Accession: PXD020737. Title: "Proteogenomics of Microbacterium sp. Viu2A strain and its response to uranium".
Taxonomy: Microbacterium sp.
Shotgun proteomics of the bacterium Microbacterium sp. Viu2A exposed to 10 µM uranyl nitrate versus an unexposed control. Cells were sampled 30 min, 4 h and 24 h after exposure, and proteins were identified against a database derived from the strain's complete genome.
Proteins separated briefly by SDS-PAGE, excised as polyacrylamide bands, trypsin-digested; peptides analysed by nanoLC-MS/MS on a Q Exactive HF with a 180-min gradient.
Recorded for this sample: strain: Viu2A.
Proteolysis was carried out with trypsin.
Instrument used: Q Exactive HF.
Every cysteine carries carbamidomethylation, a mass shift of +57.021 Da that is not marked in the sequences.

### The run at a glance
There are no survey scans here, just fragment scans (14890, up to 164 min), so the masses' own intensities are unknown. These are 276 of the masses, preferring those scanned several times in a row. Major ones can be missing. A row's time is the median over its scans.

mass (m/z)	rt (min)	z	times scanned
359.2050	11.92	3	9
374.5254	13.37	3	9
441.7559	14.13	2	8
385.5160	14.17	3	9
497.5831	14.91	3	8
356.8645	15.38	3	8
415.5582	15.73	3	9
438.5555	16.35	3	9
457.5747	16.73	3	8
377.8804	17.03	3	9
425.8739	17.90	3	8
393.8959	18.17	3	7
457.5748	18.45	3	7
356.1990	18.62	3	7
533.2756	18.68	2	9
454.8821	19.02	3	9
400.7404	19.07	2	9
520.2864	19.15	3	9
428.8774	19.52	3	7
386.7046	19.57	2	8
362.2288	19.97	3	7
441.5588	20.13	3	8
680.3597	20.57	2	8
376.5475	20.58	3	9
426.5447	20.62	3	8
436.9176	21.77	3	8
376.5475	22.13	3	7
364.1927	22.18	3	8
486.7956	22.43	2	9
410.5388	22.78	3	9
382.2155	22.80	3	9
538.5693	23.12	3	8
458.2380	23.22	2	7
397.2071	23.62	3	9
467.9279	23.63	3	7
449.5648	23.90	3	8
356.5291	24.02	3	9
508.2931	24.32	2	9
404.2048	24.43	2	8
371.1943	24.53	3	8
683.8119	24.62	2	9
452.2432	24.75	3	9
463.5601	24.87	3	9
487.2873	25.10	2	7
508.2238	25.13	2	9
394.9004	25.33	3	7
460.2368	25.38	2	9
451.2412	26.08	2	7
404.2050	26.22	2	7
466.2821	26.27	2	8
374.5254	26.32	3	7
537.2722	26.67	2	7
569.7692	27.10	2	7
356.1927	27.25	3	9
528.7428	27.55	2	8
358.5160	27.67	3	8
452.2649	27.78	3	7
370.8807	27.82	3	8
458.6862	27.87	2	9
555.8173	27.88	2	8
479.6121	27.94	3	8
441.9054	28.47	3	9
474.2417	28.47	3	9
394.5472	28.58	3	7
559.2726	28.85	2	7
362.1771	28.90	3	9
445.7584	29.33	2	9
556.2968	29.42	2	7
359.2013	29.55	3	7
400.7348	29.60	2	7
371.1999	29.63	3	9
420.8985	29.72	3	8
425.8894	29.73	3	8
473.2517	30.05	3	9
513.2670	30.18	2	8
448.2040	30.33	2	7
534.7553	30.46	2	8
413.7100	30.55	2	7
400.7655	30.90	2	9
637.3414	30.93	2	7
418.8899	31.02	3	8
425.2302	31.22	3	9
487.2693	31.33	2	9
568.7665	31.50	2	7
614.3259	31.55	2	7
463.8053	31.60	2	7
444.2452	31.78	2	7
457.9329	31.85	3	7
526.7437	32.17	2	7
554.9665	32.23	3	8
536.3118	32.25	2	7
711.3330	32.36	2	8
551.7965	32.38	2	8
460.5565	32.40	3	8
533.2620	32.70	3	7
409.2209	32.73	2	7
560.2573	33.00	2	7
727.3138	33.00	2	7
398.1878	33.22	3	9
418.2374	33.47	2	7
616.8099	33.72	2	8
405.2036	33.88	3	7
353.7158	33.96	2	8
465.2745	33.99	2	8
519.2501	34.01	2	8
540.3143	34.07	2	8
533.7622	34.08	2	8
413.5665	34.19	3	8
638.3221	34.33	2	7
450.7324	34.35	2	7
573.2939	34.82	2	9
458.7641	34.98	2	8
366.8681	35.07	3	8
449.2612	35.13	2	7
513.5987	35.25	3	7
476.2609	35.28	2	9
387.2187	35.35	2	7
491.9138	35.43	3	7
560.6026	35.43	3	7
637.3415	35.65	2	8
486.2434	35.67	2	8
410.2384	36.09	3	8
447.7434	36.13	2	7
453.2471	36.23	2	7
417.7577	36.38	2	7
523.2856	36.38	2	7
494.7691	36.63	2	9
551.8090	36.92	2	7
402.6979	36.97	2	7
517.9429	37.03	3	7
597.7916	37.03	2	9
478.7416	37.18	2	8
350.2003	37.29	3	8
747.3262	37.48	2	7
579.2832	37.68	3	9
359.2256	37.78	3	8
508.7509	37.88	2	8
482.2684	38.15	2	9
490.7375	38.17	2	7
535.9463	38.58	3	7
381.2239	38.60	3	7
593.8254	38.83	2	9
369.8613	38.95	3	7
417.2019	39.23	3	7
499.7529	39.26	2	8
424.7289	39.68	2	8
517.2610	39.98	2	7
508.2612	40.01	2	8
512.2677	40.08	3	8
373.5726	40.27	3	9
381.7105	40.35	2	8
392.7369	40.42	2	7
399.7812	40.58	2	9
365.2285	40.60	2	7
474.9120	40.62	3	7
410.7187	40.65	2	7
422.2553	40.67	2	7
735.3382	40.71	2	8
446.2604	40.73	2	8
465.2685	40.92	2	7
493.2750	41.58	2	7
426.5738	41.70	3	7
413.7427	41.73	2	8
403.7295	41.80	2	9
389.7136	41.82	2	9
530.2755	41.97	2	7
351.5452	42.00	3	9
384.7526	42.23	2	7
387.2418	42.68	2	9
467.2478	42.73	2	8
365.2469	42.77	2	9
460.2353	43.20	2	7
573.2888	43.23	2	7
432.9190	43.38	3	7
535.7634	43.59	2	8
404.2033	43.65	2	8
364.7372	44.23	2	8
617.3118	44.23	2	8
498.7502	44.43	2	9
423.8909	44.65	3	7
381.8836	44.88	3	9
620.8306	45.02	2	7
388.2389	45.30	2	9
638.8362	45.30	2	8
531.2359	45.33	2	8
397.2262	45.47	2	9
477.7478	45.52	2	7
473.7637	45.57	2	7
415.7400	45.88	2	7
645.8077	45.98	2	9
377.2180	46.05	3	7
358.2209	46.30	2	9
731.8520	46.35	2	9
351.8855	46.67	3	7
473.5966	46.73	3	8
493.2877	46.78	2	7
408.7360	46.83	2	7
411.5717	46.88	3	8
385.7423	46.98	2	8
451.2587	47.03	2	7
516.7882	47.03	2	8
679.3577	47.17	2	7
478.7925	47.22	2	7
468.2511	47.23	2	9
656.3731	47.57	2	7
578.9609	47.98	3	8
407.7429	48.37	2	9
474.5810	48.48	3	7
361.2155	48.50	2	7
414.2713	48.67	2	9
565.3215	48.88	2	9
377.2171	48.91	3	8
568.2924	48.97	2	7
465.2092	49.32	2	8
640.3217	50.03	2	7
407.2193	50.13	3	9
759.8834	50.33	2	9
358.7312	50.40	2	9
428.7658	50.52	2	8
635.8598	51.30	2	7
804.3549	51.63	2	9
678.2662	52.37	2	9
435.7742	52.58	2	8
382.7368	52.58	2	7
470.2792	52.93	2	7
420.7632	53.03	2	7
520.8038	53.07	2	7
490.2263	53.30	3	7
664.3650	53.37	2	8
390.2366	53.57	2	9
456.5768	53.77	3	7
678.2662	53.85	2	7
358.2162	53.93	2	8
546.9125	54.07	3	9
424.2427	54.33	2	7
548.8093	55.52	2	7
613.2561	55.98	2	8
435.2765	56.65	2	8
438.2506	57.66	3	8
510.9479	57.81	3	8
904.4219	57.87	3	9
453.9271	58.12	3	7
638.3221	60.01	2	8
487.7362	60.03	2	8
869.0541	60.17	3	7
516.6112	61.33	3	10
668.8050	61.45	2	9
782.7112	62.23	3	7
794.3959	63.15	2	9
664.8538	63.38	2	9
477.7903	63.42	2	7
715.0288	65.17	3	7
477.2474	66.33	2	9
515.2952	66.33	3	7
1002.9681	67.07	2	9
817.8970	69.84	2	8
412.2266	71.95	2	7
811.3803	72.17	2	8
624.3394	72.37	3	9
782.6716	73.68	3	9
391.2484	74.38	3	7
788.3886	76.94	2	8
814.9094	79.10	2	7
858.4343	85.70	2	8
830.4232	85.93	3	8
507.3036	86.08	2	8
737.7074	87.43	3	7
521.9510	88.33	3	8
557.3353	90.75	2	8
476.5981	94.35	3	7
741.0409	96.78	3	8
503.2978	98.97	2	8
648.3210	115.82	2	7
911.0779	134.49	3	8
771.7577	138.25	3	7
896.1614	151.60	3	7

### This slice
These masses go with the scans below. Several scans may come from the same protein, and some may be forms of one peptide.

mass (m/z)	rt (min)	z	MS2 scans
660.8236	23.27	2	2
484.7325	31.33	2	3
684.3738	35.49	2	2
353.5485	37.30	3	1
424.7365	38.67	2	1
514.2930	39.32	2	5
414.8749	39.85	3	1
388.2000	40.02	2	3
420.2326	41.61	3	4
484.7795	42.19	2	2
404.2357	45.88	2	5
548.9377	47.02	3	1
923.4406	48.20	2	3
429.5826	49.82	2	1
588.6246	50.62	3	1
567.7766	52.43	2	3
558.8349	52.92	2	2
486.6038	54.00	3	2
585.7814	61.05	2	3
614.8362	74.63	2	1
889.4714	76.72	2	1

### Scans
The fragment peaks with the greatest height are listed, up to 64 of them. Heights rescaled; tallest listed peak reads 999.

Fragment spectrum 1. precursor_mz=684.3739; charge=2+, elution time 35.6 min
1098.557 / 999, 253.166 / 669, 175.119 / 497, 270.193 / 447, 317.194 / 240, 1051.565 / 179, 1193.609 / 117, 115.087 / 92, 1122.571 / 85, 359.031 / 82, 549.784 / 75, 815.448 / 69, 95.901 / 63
Explained peaks:
m/z 175.119: y1
m/z 253.166: b2-NH3
m/z 270.193: b2
m/z 317.194: y3
m/z 549.784: y11 2+
m/z 815.448: y8
m/z 1051.565: b10
m/z 1098.557: y11
m/z 1122.571: b11
m/z 1193.609: b12
ID: LRPGEQVAAEAAR
Reliability: probable, 90%
Source protein: DNA-directed RNA polymerase subunit beta (rpoB, A0AAD3X169, Microbacterium maritypicum)

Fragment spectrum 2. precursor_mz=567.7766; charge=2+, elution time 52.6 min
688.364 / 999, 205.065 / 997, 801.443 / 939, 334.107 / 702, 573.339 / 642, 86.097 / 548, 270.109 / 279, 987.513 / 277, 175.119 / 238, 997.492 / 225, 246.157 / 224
Explained peaks:
m/z 86.097: imm. L/I
m/z 175.119: y1
m/z 205.065: b2
m/z 246.157: y2
m/z 270.109: b3-CH4SO
m/z 334.107: b3
m/z 573.339: y5
m/z 688.364: y6
m/z 801.443: y7
m/z 987.513: y9
ID: M(+15.99)GELDVEVAR
Reliability: confident, 99%
Source protein: Phosphate-specific transport system accessory protein PhoU (MLI01_05350, A0A4Y4B596, Microbacterium maritypicum)

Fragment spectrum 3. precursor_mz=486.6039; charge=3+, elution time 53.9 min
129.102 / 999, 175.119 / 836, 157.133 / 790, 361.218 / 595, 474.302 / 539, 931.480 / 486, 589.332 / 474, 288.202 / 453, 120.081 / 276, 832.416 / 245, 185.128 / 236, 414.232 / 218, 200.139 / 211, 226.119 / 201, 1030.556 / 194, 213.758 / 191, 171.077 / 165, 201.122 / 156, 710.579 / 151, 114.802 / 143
Explained peaks:
m/z 157.133: a2
m/z 175.119: y1
m/z 185.128: b2
m/z 201.122: internal LS
m/z 361.218: y3
m/z 414.232: internal ADKV
m/z 474.302: y4
m/z 589.332: y5
m/z 832.416: y7
m/z 931.480: y8
m/z 1030.556: y9
ID: LADKVVNEDLSVR
Reliability: confident, 99%
Source protein: Chromosome partitioning protein ParB (parB, A0A4Y4B4S4, Microbacterium maritypicum)

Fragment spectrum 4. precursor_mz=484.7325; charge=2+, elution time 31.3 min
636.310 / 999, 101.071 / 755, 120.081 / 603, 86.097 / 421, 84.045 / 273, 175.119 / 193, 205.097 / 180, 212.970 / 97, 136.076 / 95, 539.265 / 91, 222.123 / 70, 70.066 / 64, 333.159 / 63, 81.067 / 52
Explained peaks:
m/z 70.066: imm. P
m/z 84.045: imm. Q-NH3
m/z 101.071: imm. Q
m/z 120.081: imm. F
m/z 136.076: imm. Y
m/z 175.119: y1
m/z 205.097: b2
m/z 333.159: b3
m/z 539.265: y5
m/z 636.310: y6
ID: FGQPSGGYR
Reliability: confident, 99%
Source protein: DnaJ domain-containing protein (NMQ05_16870, A0ACD4B5J1, Microbacterium maritypicum)

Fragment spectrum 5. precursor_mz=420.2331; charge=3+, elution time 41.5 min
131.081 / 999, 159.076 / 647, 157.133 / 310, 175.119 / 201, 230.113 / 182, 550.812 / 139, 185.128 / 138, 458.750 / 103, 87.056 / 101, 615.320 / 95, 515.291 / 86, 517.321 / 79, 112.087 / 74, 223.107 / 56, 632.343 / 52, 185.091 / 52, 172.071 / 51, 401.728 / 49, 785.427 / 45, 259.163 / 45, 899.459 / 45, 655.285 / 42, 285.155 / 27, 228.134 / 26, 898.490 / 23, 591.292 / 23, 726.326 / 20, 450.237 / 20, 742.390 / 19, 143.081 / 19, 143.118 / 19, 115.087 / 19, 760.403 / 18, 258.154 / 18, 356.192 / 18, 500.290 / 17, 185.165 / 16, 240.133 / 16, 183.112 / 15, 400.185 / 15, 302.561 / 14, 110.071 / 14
Explained peaks:
m/z 87.056: imm. N
m/z 112.087: imm. R-NH3
m/z 115.087: internal AA-CO
m/z 131.081: a2
m/z 143.081: internal AA
m/z 157.133: internal AL-CO
m/z 159.076: b2
m/z 172.071: internal NG
m/z 175.119: y1
m/z 185.128: internal AL
m/z 228.134: internal LN
m/z 230.113: b3
m/z 259.163: y4 2+
m/z 285.155: internal LNG
m/z 356.192: internal ALNG
m/z 401.728: y7 2+
m/z 450.237: y8-NH3 2+
m/z 458.750: y8 2+
m/z 500.290: y4-NH3
m/z 515.291: y9 2+
m/z 517.321: y4
m/z 550.812: y10 2+
m/z 615.320: y5-NH3
m/z 632.343: y5
m/z 785.427: y7-NH3
m/z 898.490: y8-H2O
m/z 899.459: y8-NH3
ID: SAALNGIDSVRR
Reliability: confident, 99%
Source protein: UPF0339 protein (F6W70_13280, A0A4Y4BAU2, Microbacterium maritypicum)

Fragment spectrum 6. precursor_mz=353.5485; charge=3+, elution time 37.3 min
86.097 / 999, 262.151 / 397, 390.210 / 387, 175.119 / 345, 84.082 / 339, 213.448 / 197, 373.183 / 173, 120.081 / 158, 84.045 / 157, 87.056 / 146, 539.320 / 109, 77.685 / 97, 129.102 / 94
Explained peaks:
m/z 84.045: imm. Q-NH3
m/z 84.082: imm. K-NH3
m/z 86.097: imm. L/I
m/z 87.056: imm. N
m/z 175.119: y1
m/z 262.151: y2
m/z 373.183: y3-NH3
m/z 390.210: y3
m/z 539.320: b5-NH3
ID: KVTINLQSR
Reliability: probable, 90%
Source protein: Cytochrome c oxidase subunit II (coxB, A0ACD4B9L5, Microbacterium maritypicum)

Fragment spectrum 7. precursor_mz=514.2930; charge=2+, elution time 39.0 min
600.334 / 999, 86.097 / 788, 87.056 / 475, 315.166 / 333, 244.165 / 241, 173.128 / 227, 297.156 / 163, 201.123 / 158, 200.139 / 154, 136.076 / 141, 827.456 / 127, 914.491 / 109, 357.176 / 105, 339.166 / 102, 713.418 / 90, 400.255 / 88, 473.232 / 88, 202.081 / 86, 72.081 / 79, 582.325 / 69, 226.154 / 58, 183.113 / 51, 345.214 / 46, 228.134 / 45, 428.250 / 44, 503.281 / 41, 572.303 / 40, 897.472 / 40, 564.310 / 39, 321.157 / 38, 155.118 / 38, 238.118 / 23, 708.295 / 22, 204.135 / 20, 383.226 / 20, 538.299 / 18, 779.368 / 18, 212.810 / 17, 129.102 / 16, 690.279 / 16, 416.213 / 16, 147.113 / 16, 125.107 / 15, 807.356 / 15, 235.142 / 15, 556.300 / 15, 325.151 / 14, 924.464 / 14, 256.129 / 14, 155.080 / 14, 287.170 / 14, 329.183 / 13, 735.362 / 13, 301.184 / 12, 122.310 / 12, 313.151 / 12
Explained peaks:
m/z 86.097: imm. L/I
m/z 87.056: imm. N
m/z 129.102: y1-H2O
m/z 147.113: y1
m/z 155.080: internal PG
m/z 173.128: a2
m/z 183.113: b2-H2O
m/z 200.139: internal NL-CO
m/z 201.123: b2
m/z 202.081: internal SN
m/z 226.154: y2-H2O
m/z 228.134: internal NL
m/z 238.118: internal PGT-H2O
m/z 244.165: y2
m/z 256.129: internal PGT
m/z 287.170: a3
m/z 297.156: b3-H2O
m/z 315.166: b3
m/z 345.214: y3
m/z 357.176: internal PGTT
m/z 400.255: a4
m/z 428.250: b4
m/z 503.281: y5
m/z 564.310: b6-H2O
m/z 582.325: b6
m/z 600.334: y6
m/z 713.418: y7
m/z 827.456: y8
m/z 897.472: y9-NH3
m/z 914.491: y9
ID: LSNLPGTTPK
Reliability: confident, 99%
Source protein: Cytochrome c oxidase subunit II (coxB, A0ACD4B9L5, Microbacterium maritypicum)
Likely also present: YREGDSVYVGPDGK (3+, m/z 514.58): y2 204.135, y4 416.213, y5 473.232, y6 572.303, b6 708.295, y7 735.362

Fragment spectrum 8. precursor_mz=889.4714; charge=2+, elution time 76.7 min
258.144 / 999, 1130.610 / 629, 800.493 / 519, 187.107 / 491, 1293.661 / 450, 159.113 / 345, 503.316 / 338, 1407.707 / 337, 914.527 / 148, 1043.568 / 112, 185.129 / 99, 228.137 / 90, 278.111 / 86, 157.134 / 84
Explained peaks:
m/z 157.134: internal AL-CO
m/z 159.113: a2
m/z 185.129: internal AL
m/z 187.107: b2
m/z 258.144: b3
m/z 278.111: internal NY
m/z 503.316: y5
m/z 800.493: y8
m/z 914.527: y9
m/z 1043.568: y10
m/z 1130.610: y11
m/z 1293.661: y12
m/z 1407.707: y13
ID: SVALNYSENPTVSAVVK
Reliability: confident, 99%
Source protein: Htaa domain-containing protein (F6W70_11720, A0AAD3X0I5, Microbacterium maritypicum)

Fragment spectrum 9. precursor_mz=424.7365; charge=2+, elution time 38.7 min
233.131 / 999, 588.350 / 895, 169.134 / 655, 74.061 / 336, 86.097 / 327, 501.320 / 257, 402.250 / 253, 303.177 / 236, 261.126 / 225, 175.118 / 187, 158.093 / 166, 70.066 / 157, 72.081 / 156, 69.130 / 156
Explained peaks:
m/z 72.081: imm. V
m/z 86.097: imm. L/I
m/z 158.093: y1-NH3
m/z 175.118: y1
m/z 233.131: a2
m/z 261.126: b2
m/z 303.177: y3
m/z 402.250: y4
m/z 501.320: y5
m/z 588.350: y6
ID: M(+15.99)LSVVGAR
Reliability: confident, 99%
Source protein: UvrABC system protein A (uvrA, A0AAD4A0N0, Microbacterium maritypicum)

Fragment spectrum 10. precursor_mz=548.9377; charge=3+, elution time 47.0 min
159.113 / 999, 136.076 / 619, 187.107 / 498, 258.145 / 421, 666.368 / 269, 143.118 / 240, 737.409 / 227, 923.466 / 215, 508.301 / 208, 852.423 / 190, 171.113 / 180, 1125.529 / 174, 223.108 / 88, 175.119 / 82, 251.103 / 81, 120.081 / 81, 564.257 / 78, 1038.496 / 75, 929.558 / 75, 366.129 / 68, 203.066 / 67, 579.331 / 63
Explained peaks:
m/z 136.076: imm. Y
m/z 143.118: internal VA-CO
m/z 159.113: a2
m/z 171.113: internal VA
m/z 175.119: y1
m/z 187.107: b2
m/z 203.066: internal SD
m/z 223.108: internal YS-CO
m/z 251.103: internal YS
m/z 258.145: b3
m/z 366.129: internal YSD
m/z 508.301: y4
m/z 579.331: y5
m/z 666.368: y6
m/z 737.409: y7
m/z 852.423: y8
m/z 923.466: y9
m/z 1038.496: y10
m/z 1125.529: y11
ID: SVAVYSDADASAPHVR
Reliability: confident, 99%
Source protein: biotin carboxylase (MLI01_08580, A0A4Y4B7V8, Microbacterium maritypicum)

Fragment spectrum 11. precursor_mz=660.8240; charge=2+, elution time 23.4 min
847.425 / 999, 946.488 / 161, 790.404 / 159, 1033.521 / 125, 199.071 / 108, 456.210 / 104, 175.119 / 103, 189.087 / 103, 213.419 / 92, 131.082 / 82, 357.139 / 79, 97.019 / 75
Explained peaks:
m/z 131.082: a2
m/z 175.119: y1
m/z 357.139: b4-H2O
m/z 456.210: b5-H2O
m/z 790.404: y7
m/z 847.425: y8
m/z 946.488: y9
m/z 1033.521: y10
ID: ASESVGGTQTVER
Reliability: probable, 90%
Source protein: IclR family transcriptional regulator (F6W70_14975, A0AAD3X1U8, Microbacterium maritypicum)

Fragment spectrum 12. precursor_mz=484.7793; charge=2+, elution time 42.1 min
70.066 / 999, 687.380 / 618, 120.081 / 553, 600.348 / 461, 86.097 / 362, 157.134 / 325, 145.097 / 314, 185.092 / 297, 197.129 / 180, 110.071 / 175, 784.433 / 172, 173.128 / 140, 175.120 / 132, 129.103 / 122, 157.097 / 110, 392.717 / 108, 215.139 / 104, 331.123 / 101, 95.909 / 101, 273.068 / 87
Explained peaks:
m/z 70.066: imm. P
m/z 86.097: imm. L/I
m/z 157.097: internal PS-CO
m/z 157.134: a2
m/z 175.120: y1
m/z 185.092: internal PS
m/z 392.717: y8 2+
m/z 600.348: y6
m/z 687.380: y7
m/z 784.433: y8
ID: ALPSGSAPLR
Reliability: probable, 90%
Source protein: Metallophosphoesterase (NMQ05_13915, A0ACD4B463, Microbacterium maritypicum)

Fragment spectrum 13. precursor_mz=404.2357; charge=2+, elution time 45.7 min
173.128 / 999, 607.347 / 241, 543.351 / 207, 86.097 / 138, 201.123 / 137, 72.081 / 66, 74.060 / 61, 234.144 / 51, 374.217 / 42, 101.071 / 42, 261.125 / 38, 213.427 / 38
Explained peaks:
m/z 72.081: imm. V
m/z 74.060: a1
m/z 86.097: imm. L/I
m/z 173.128: a2
m/z 201.123: b2
m/z 234.144: y2
m/z 261.125: internal LM(+15.99)
m/z 543.351: y5-CH4SO
m/z 607.347: y5
ID: TVLM(+15.99)LSK
Reliability: likely, 80%
Could also be: anything else (unlikely, 20%)
Source protein: Glycosyl transferase (F6W70_07770, A0AAD4A058, Microbacterium maritypicum), if the peptide is right

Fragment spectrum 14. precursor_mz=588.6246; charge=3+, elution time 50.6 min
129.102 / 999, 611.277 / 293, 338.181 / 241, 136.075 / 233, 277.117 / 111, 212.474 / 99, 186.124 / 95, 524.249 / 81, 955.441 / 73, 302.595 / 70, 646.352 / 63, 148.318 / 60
Explained peaks:
m/z 136.075: imm. Y
m/z 186.124: internal GK
m/z 277.117: internal FE
m/z 338.181: y2
m/z 524.249: y4
m/z 611.277: y5
m/z 646.352: b6
m/z 955.441: y8
ID: AGKFELYTDKSGEYR
Reliability: probable, 90%
Source protein: UPF0339 protein (F6W70_13280, A0A4Y4BAU2, Microbacterium maritypicum)

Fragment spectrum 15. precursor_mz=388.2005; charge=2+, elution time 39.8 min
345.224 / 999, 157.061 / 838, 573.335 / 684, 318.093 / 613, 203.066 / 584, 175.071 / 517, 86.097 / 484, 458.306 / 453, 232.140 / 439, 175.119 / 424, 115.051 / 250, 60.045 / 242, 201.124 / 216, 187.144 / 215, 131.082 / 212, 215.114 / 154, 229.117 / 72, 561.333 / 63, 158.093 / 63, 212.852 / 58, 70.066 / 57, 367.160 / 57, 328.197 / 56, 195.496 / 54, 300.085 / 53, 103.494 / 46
Explained peaks:
m/z 60.045: a1
m/z 86.097: imm. L/I
m/z 158.093: y1-NH3
m/z 175.071: a2
m/z 175.119: y1
m/z 201.124: internal DI-CO
m/z 203.066: b2
m/z 215.114: y2-NH3
m/z 229.117: internal DI
m/z 232.140: y2
m/z 300.085: b3-H2O
m/z 318.093: b3
m/z 328.197: y3-NH3
m/z 345.224: y3
m/z 458.306: y4
m/z 573.335: y5
ID: SDDILGR
Reliability: confident, 99%
Source protein: DNA-directed RNA polymerase subunit beta (rpoB, A0AAD3X169, Microbacterium maritypicum)

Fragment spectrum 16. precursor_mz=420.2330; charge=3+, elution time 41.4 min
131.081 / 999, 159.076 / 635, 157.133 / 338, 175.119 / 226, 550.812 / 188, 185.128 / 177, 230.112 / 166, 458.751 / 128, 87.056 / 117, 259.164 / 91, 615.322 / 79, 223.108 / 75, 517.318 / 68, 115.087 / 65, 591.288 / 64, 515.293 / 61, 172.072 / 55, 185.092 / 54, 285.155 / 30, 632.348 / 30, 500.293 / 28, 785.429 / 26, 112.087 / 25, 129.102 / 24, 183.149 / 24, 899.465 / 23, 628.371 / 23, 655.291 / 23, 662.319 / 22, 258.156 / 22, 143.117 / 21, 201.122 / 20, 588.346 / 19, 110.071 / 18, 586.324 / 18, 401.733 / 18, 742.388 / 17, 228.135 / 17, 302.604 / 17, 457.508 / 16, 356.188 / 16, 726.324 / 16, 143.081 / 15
The same precursor as scan 5 and at about the same time. Recurring here: scan 5's y1, y4, y4 2+, y5, y7 2+, y8 2+, y9 2+ and y10 2+.
Explained peaks:
m/z 87.056: imm. N
m/z 112.087: imm. R-NH3
m/z 115.087: internal AA-CO
m/z 131.081: a2
m/z 143.081: internal AA
m/z 157.133: internal AL-CO
m/z 159.076: b2
m/z 172.072: internal NG
m/z 175.119: y1
m/z 185.128: internal AL
m/z 228.135: internal LN
m/z 230.112: b3
m/z 259.164: y4 2+
m/z 285.155: internal LNG
m/z 401.733: y7 2+
m/z 458.751: y8 2+
m/z 500.293: y4-NH3
m/z 515.293: y9 2+
m/z 517.318: y4
m/z 550.812: y10 2+
m/z 586.324: y11 2+
m/z 615.322: y5-NH3
m/z 632.348: y5
m/z 785.429: y7-NH3
m/z 899.465: y8-NH3
ID: SAALNGIDSVRR
Reliability: confident, 99%
Source protein: UPF0339 protein (F6W70_13280, A0A4Y4BAU2, Microbacterium maritypicum)

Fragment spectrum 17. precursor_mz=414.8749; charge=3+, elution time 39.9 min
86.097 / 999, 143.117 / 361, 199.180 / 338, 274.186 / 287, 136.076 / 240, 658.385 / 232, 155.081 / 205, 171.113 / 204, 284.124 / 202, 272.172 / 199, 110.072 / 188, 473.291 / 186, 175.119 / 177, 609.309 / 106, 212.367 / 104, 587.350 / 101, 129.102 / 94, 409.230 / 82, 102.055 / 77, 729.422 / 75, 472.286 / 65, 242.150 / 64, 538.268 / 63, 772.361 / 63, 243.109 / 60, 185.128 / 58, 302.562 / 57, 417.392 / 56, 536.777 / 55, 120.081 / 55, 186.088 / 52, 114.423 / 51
Explained peaks:
m/z 86.097: imm. L/I
m/z 102.055: imm. E
m/z 110.072: imm. H
m/z 136.076: imm. Y
m/z 175.119: y1
m/z 199.180: a2
m/z 272.172: y2
m/z 409.230: y3
m/z 538.268: y4
m/z 609.309: y5
ID: LLEDYAEHPR
Reliability: possible, 50%
Could also be: LIEDYAEHPR (possible, 50%)
Source protein: Multidrug ABC transporter ATPase (RSA3_11640, A0A147F613, Microbacterium testaceum)

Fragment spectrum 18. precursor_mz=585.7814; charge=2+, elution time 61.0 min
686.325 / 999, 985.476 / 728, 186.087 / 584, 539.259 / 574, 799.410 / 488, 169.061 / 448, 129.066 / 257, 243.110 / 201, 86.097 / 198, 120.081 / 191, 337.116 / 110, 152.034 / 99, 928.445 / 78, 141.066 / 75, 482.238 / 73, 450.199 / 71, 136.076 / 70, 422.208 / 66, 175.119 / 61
Explained peaks:
m/z 86.097: imm. L/I
m/z 120.081: imm. F
m/z 136.076: imm. Y
m/z 169.061: b2-NH3
m/z 175.119: y1
m/z 186.087: b2
m/z 243.110: b3
m/z 482.238: y4
m/z 539.259: y5
m/z 686.325: y6
m/z 799.410: y7
m/z 928.445: y8
m/z 985.476: y9
ID: GQGEIFGSYGR
Reliability: confident, 99%
Source protein: Glycosyl transferase (F6W70_07770, A0AAD4A058, Microbacterium maritypicum)

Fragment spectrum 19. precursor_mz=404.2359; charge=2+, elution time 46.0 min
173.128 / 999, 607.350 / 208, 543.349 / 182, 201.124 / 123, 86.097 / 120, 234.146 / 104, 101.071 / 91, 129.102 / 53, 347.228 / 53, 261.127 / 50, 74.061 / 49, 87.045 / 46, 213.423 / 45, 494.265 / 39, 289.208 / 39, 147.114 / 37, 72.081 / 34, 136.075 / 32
Explained peaks:
m/z 72.081: imm. V
m/z 74.061: a1
m/z 86.097: imm. L/I
m/z 129.102: y1-H2O
m/z 147.114: y1
m/z 173.128: a2
m/z 201.124: b2
m/z 234.146: y2
m/z 261.127: internal LM(+15.99)
m/z 347.228: y3
m/z 494.265: y4
m/z 543.349: y5-CH4SO
m/z 607.350: y5
ID: TVLM(+15.99)LSK
Reliability: confident, 99%
Source protein: Glycosyl transferase (F6W70_07770, A0AAD4A058, Microbacterium maritypicum)

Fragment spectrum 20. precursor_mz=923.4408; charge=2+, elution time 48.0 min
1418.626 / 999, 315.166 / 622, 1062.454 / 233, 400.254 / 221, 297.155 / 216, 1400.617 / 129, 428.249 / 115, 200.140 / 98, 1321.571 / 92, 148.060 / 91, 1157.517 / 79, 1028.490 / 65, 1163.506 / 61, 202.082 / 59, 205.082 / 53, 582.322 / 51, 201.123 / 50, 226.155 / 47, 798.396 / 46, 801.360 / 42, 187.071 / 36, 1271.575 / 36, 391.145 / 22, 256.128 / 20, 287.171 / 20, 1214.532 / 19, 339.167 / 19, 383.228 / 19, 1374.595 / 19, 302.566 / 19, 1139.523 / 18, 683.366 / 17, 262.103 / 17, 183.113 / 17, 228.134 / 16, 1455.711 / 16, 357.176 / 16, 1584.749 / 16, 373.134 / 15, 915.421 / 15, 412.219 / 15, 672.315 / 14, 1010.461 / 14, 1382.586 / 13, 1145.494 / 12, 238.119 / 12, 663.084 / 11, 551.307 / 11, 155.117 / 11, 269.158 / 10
Against scan 7, this peptide measures about 818.30 Da heavier. Shared peaks include that scan's b2, b3, b4 and b6. Shifted by that mass: that scan's y2 to 1062.454 (y10 here), y3 to 1163.506 (y11 here), y5 to 1321.571 (y13 here), y6 to 1418.626 (y14 here).
Explained peaks:
m/z 148.060: y1
m/z 183.113: b2-H2O
m/z 187.071: y2-H2O
m/z 200.140: internal NL-CO
m/z 201.123: b2
m/z 202.082: internal SN
m/z 205.082: y2
m/z 226.155: internal PK
m/z 228.134: internal NL
m/z 238.119: internal PGT-H2O
m/z 256.128: internal PGT
m/z 262.103: y3
m/z 287.171: a3
m/z 297.155: b3-H2O
m/z 315.166: b3
m/z 357.176: internal PGTT
m/z 373.134: y4-H2O
m/z 391.145: y4
m/z 400.254: a4
m/z 412.219: internal SNLP
m/z 428.249: b4
m/z 582.322: b6
m/z 672.315: internal PKTDTE
m/z 683.366: b7
m/z 1062.454: y10
m/z 1145.494: y11-H2O
m/z 1163.506: y11
m/z 1321.571: y13
m/z 1400.617: y14-H2O
m/z 1418.626: y14
ID: LSNLPGTTPKTDTEEGGE
Reliability: confident, 99%
Source protein: Cytochrome c oxidase subunit II (coxB, A0ACD4B9L5, Microbacterium maritypicum)

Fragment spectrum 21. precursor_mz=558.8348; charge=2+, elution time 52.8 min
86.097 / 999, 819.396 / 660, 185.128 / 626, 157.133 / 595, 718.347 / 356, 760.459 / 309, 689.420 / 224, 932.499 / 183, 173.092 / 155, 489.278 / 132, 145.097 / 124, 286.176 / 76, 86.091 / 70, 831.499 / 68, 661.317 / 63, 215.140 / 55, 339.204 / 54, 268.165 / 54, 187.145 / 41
Explained peaks:
m/z 86.097: imm. L/I
m/z 145.097: internal AT-CO
m/z 157.133: a2
m/z 173.092: internal AT
m/z 185.128: b2
m/z 187.145: internal LT-CO
m/z 215.140: internal LT
m/z 268.165: b3-H2O
m/z 286.176: b3
m/z 339.204: b4-H2O
m/z 689.420: y7
m/z 760.459: y8
m/z 831.499: y9
ID: LATAAGALTVTK
Reliability: probable, 90%
Source protein: Ribokinase (rbsK_3, A0A4Y4B6M2, Microbacterium maritypicum)

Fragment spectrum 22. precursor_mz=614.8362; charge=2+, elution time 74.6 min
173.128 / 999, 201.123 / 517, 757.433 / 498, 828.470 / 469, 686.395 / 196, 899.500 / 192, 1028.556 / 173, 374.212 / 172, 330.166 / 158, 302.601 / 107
Explained peaks:
m/z 173.128: a2
m/z 201.123: b2
m/z 330.166: b3
m/z 374.212: y4
m/z 686.395: y7
m/z 757.433: y8
m/z 828.470: y9
m/z 899.500: y10
m/z 1028.556: y11
ID: SIEAAAQAIAAGR
Reliability: confident, 99%
Source protein: TPM domain-containing protein (PWF71_10320, A0AAJ5V928, Microbacterium maritypicum)

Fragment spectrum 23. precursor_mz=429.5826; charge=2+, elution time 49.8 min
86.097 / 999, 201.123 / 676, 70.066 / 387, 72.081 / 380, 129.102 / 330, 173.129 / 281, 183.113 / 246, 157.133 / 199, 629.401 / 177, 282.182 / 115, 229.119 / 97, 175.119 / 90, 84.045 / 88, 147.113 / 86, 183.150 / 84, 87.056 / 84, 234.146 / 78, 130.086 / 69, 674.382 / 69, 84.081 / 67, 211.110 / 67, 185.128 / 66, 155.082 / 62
Explained peaks: none
ID: no peptide assigned

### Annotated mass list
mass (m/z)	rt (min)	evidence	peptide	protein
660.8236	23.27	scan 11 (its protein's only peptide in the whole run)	ASESVGGTQTVER	IclR family transcriptional regulator (A0AAD3X1U8) (rests on one peptide)
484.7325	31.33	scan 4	FGQPSGGYR	DnaJ domain-containing protein (A0ACD4B5J1)
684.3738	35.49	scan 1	LRPGEQVAAEAAR	rpoB
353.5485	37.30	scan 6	KVTINLQSR	coxB
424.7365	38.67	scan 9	M(+15.99)LSVVGAR	uvrA
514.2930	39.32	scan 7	LSNLPGTTPK	coxB
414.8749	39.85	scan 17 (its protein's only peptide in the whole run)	LLEDYAEHPR (I or L uncertain)	Multidrug ABC transporter ATPase (A0A147F613) (rests on one peptide)
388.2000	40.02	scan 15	SDDILGR	rpoB
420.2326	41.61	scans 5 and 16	SAALNGIDSVRR	UPF0339 protein (A0A4Y4BAU2)
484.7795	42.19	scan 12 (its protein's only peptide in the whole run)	ALPSGSAPLR	Metallophosphoesterase (A0ACD4B463) (rests on one peptide)
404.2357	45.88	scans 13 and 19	TVLM(+15.99)LSK	Glycosyl transferase (A0AAD4A058)
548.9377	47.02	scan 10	SVAVYSDADASAPHVR	biotin carboxylase (A0A4Y4B7V8)
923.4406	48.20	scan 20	LSNLPGTTPKTDTEEGGE	coxB
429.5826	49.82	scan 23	not assigned	-
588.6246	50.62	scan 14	AGKFELYTDKSGEYR	UPF0339 protein (A0A4Y4BAU2)
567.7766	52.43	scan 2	M(+15.99)GELDVEVAR	Phosphate-specific transport system accessory protein PhoU (A0A4Y4B596)
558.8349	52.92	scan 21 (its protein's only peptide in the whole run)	LATAAGALTVTK	Ribokinase (A0A4Y4B6M2) (rests on one peptide)
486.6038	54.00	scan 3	LADKVVNEDLSVR	parB
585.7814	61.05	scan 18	GQGEIFGSYGR	Glycosyl transferase (A0AAD4A058)
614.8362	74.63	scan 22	SIEAAAQAIAAGR	TPM domain-containing protein (A0AAJ5V928)
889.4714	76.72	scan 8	SVALNYSENPTVSAVVK	Htaa domain-containing protein (A0AAD3X0I5)

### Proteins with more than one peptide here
- Scans 1 and 15: 2 peptides of DNA-directed RNA polymerase subunit beta (rpoB, A0AAD3X169, Microbacterium maritypicum). These scans cover residues 269-281 and 1083-1089 of its 1167 residues.
- Scans 5, 14 and 16: 2 peptides of UPF0339 protein (F6W70_13280, A0A4Y4BAU2, Microbacterium maritypicum). These scans cover residues 2-16 and 37-48 of its 59 residues.
- Scans 6, 7 and 20: 3 peptides of Cytochrome c oxidase subunit II (coxB, A0ACD4B9L5, Microbacterium maritypicum). These scans cover residues 190-198 and 283-300 of its 300 residues.
- Scans 18 and 19: 2 peptides of Glycosyl transferase (F6W70_07770, A0AAD4A058, Microbacterium maritypicum). These scans cover residues 66-76 and 439-445 of its 661 residues. Scan 13 may belong here too.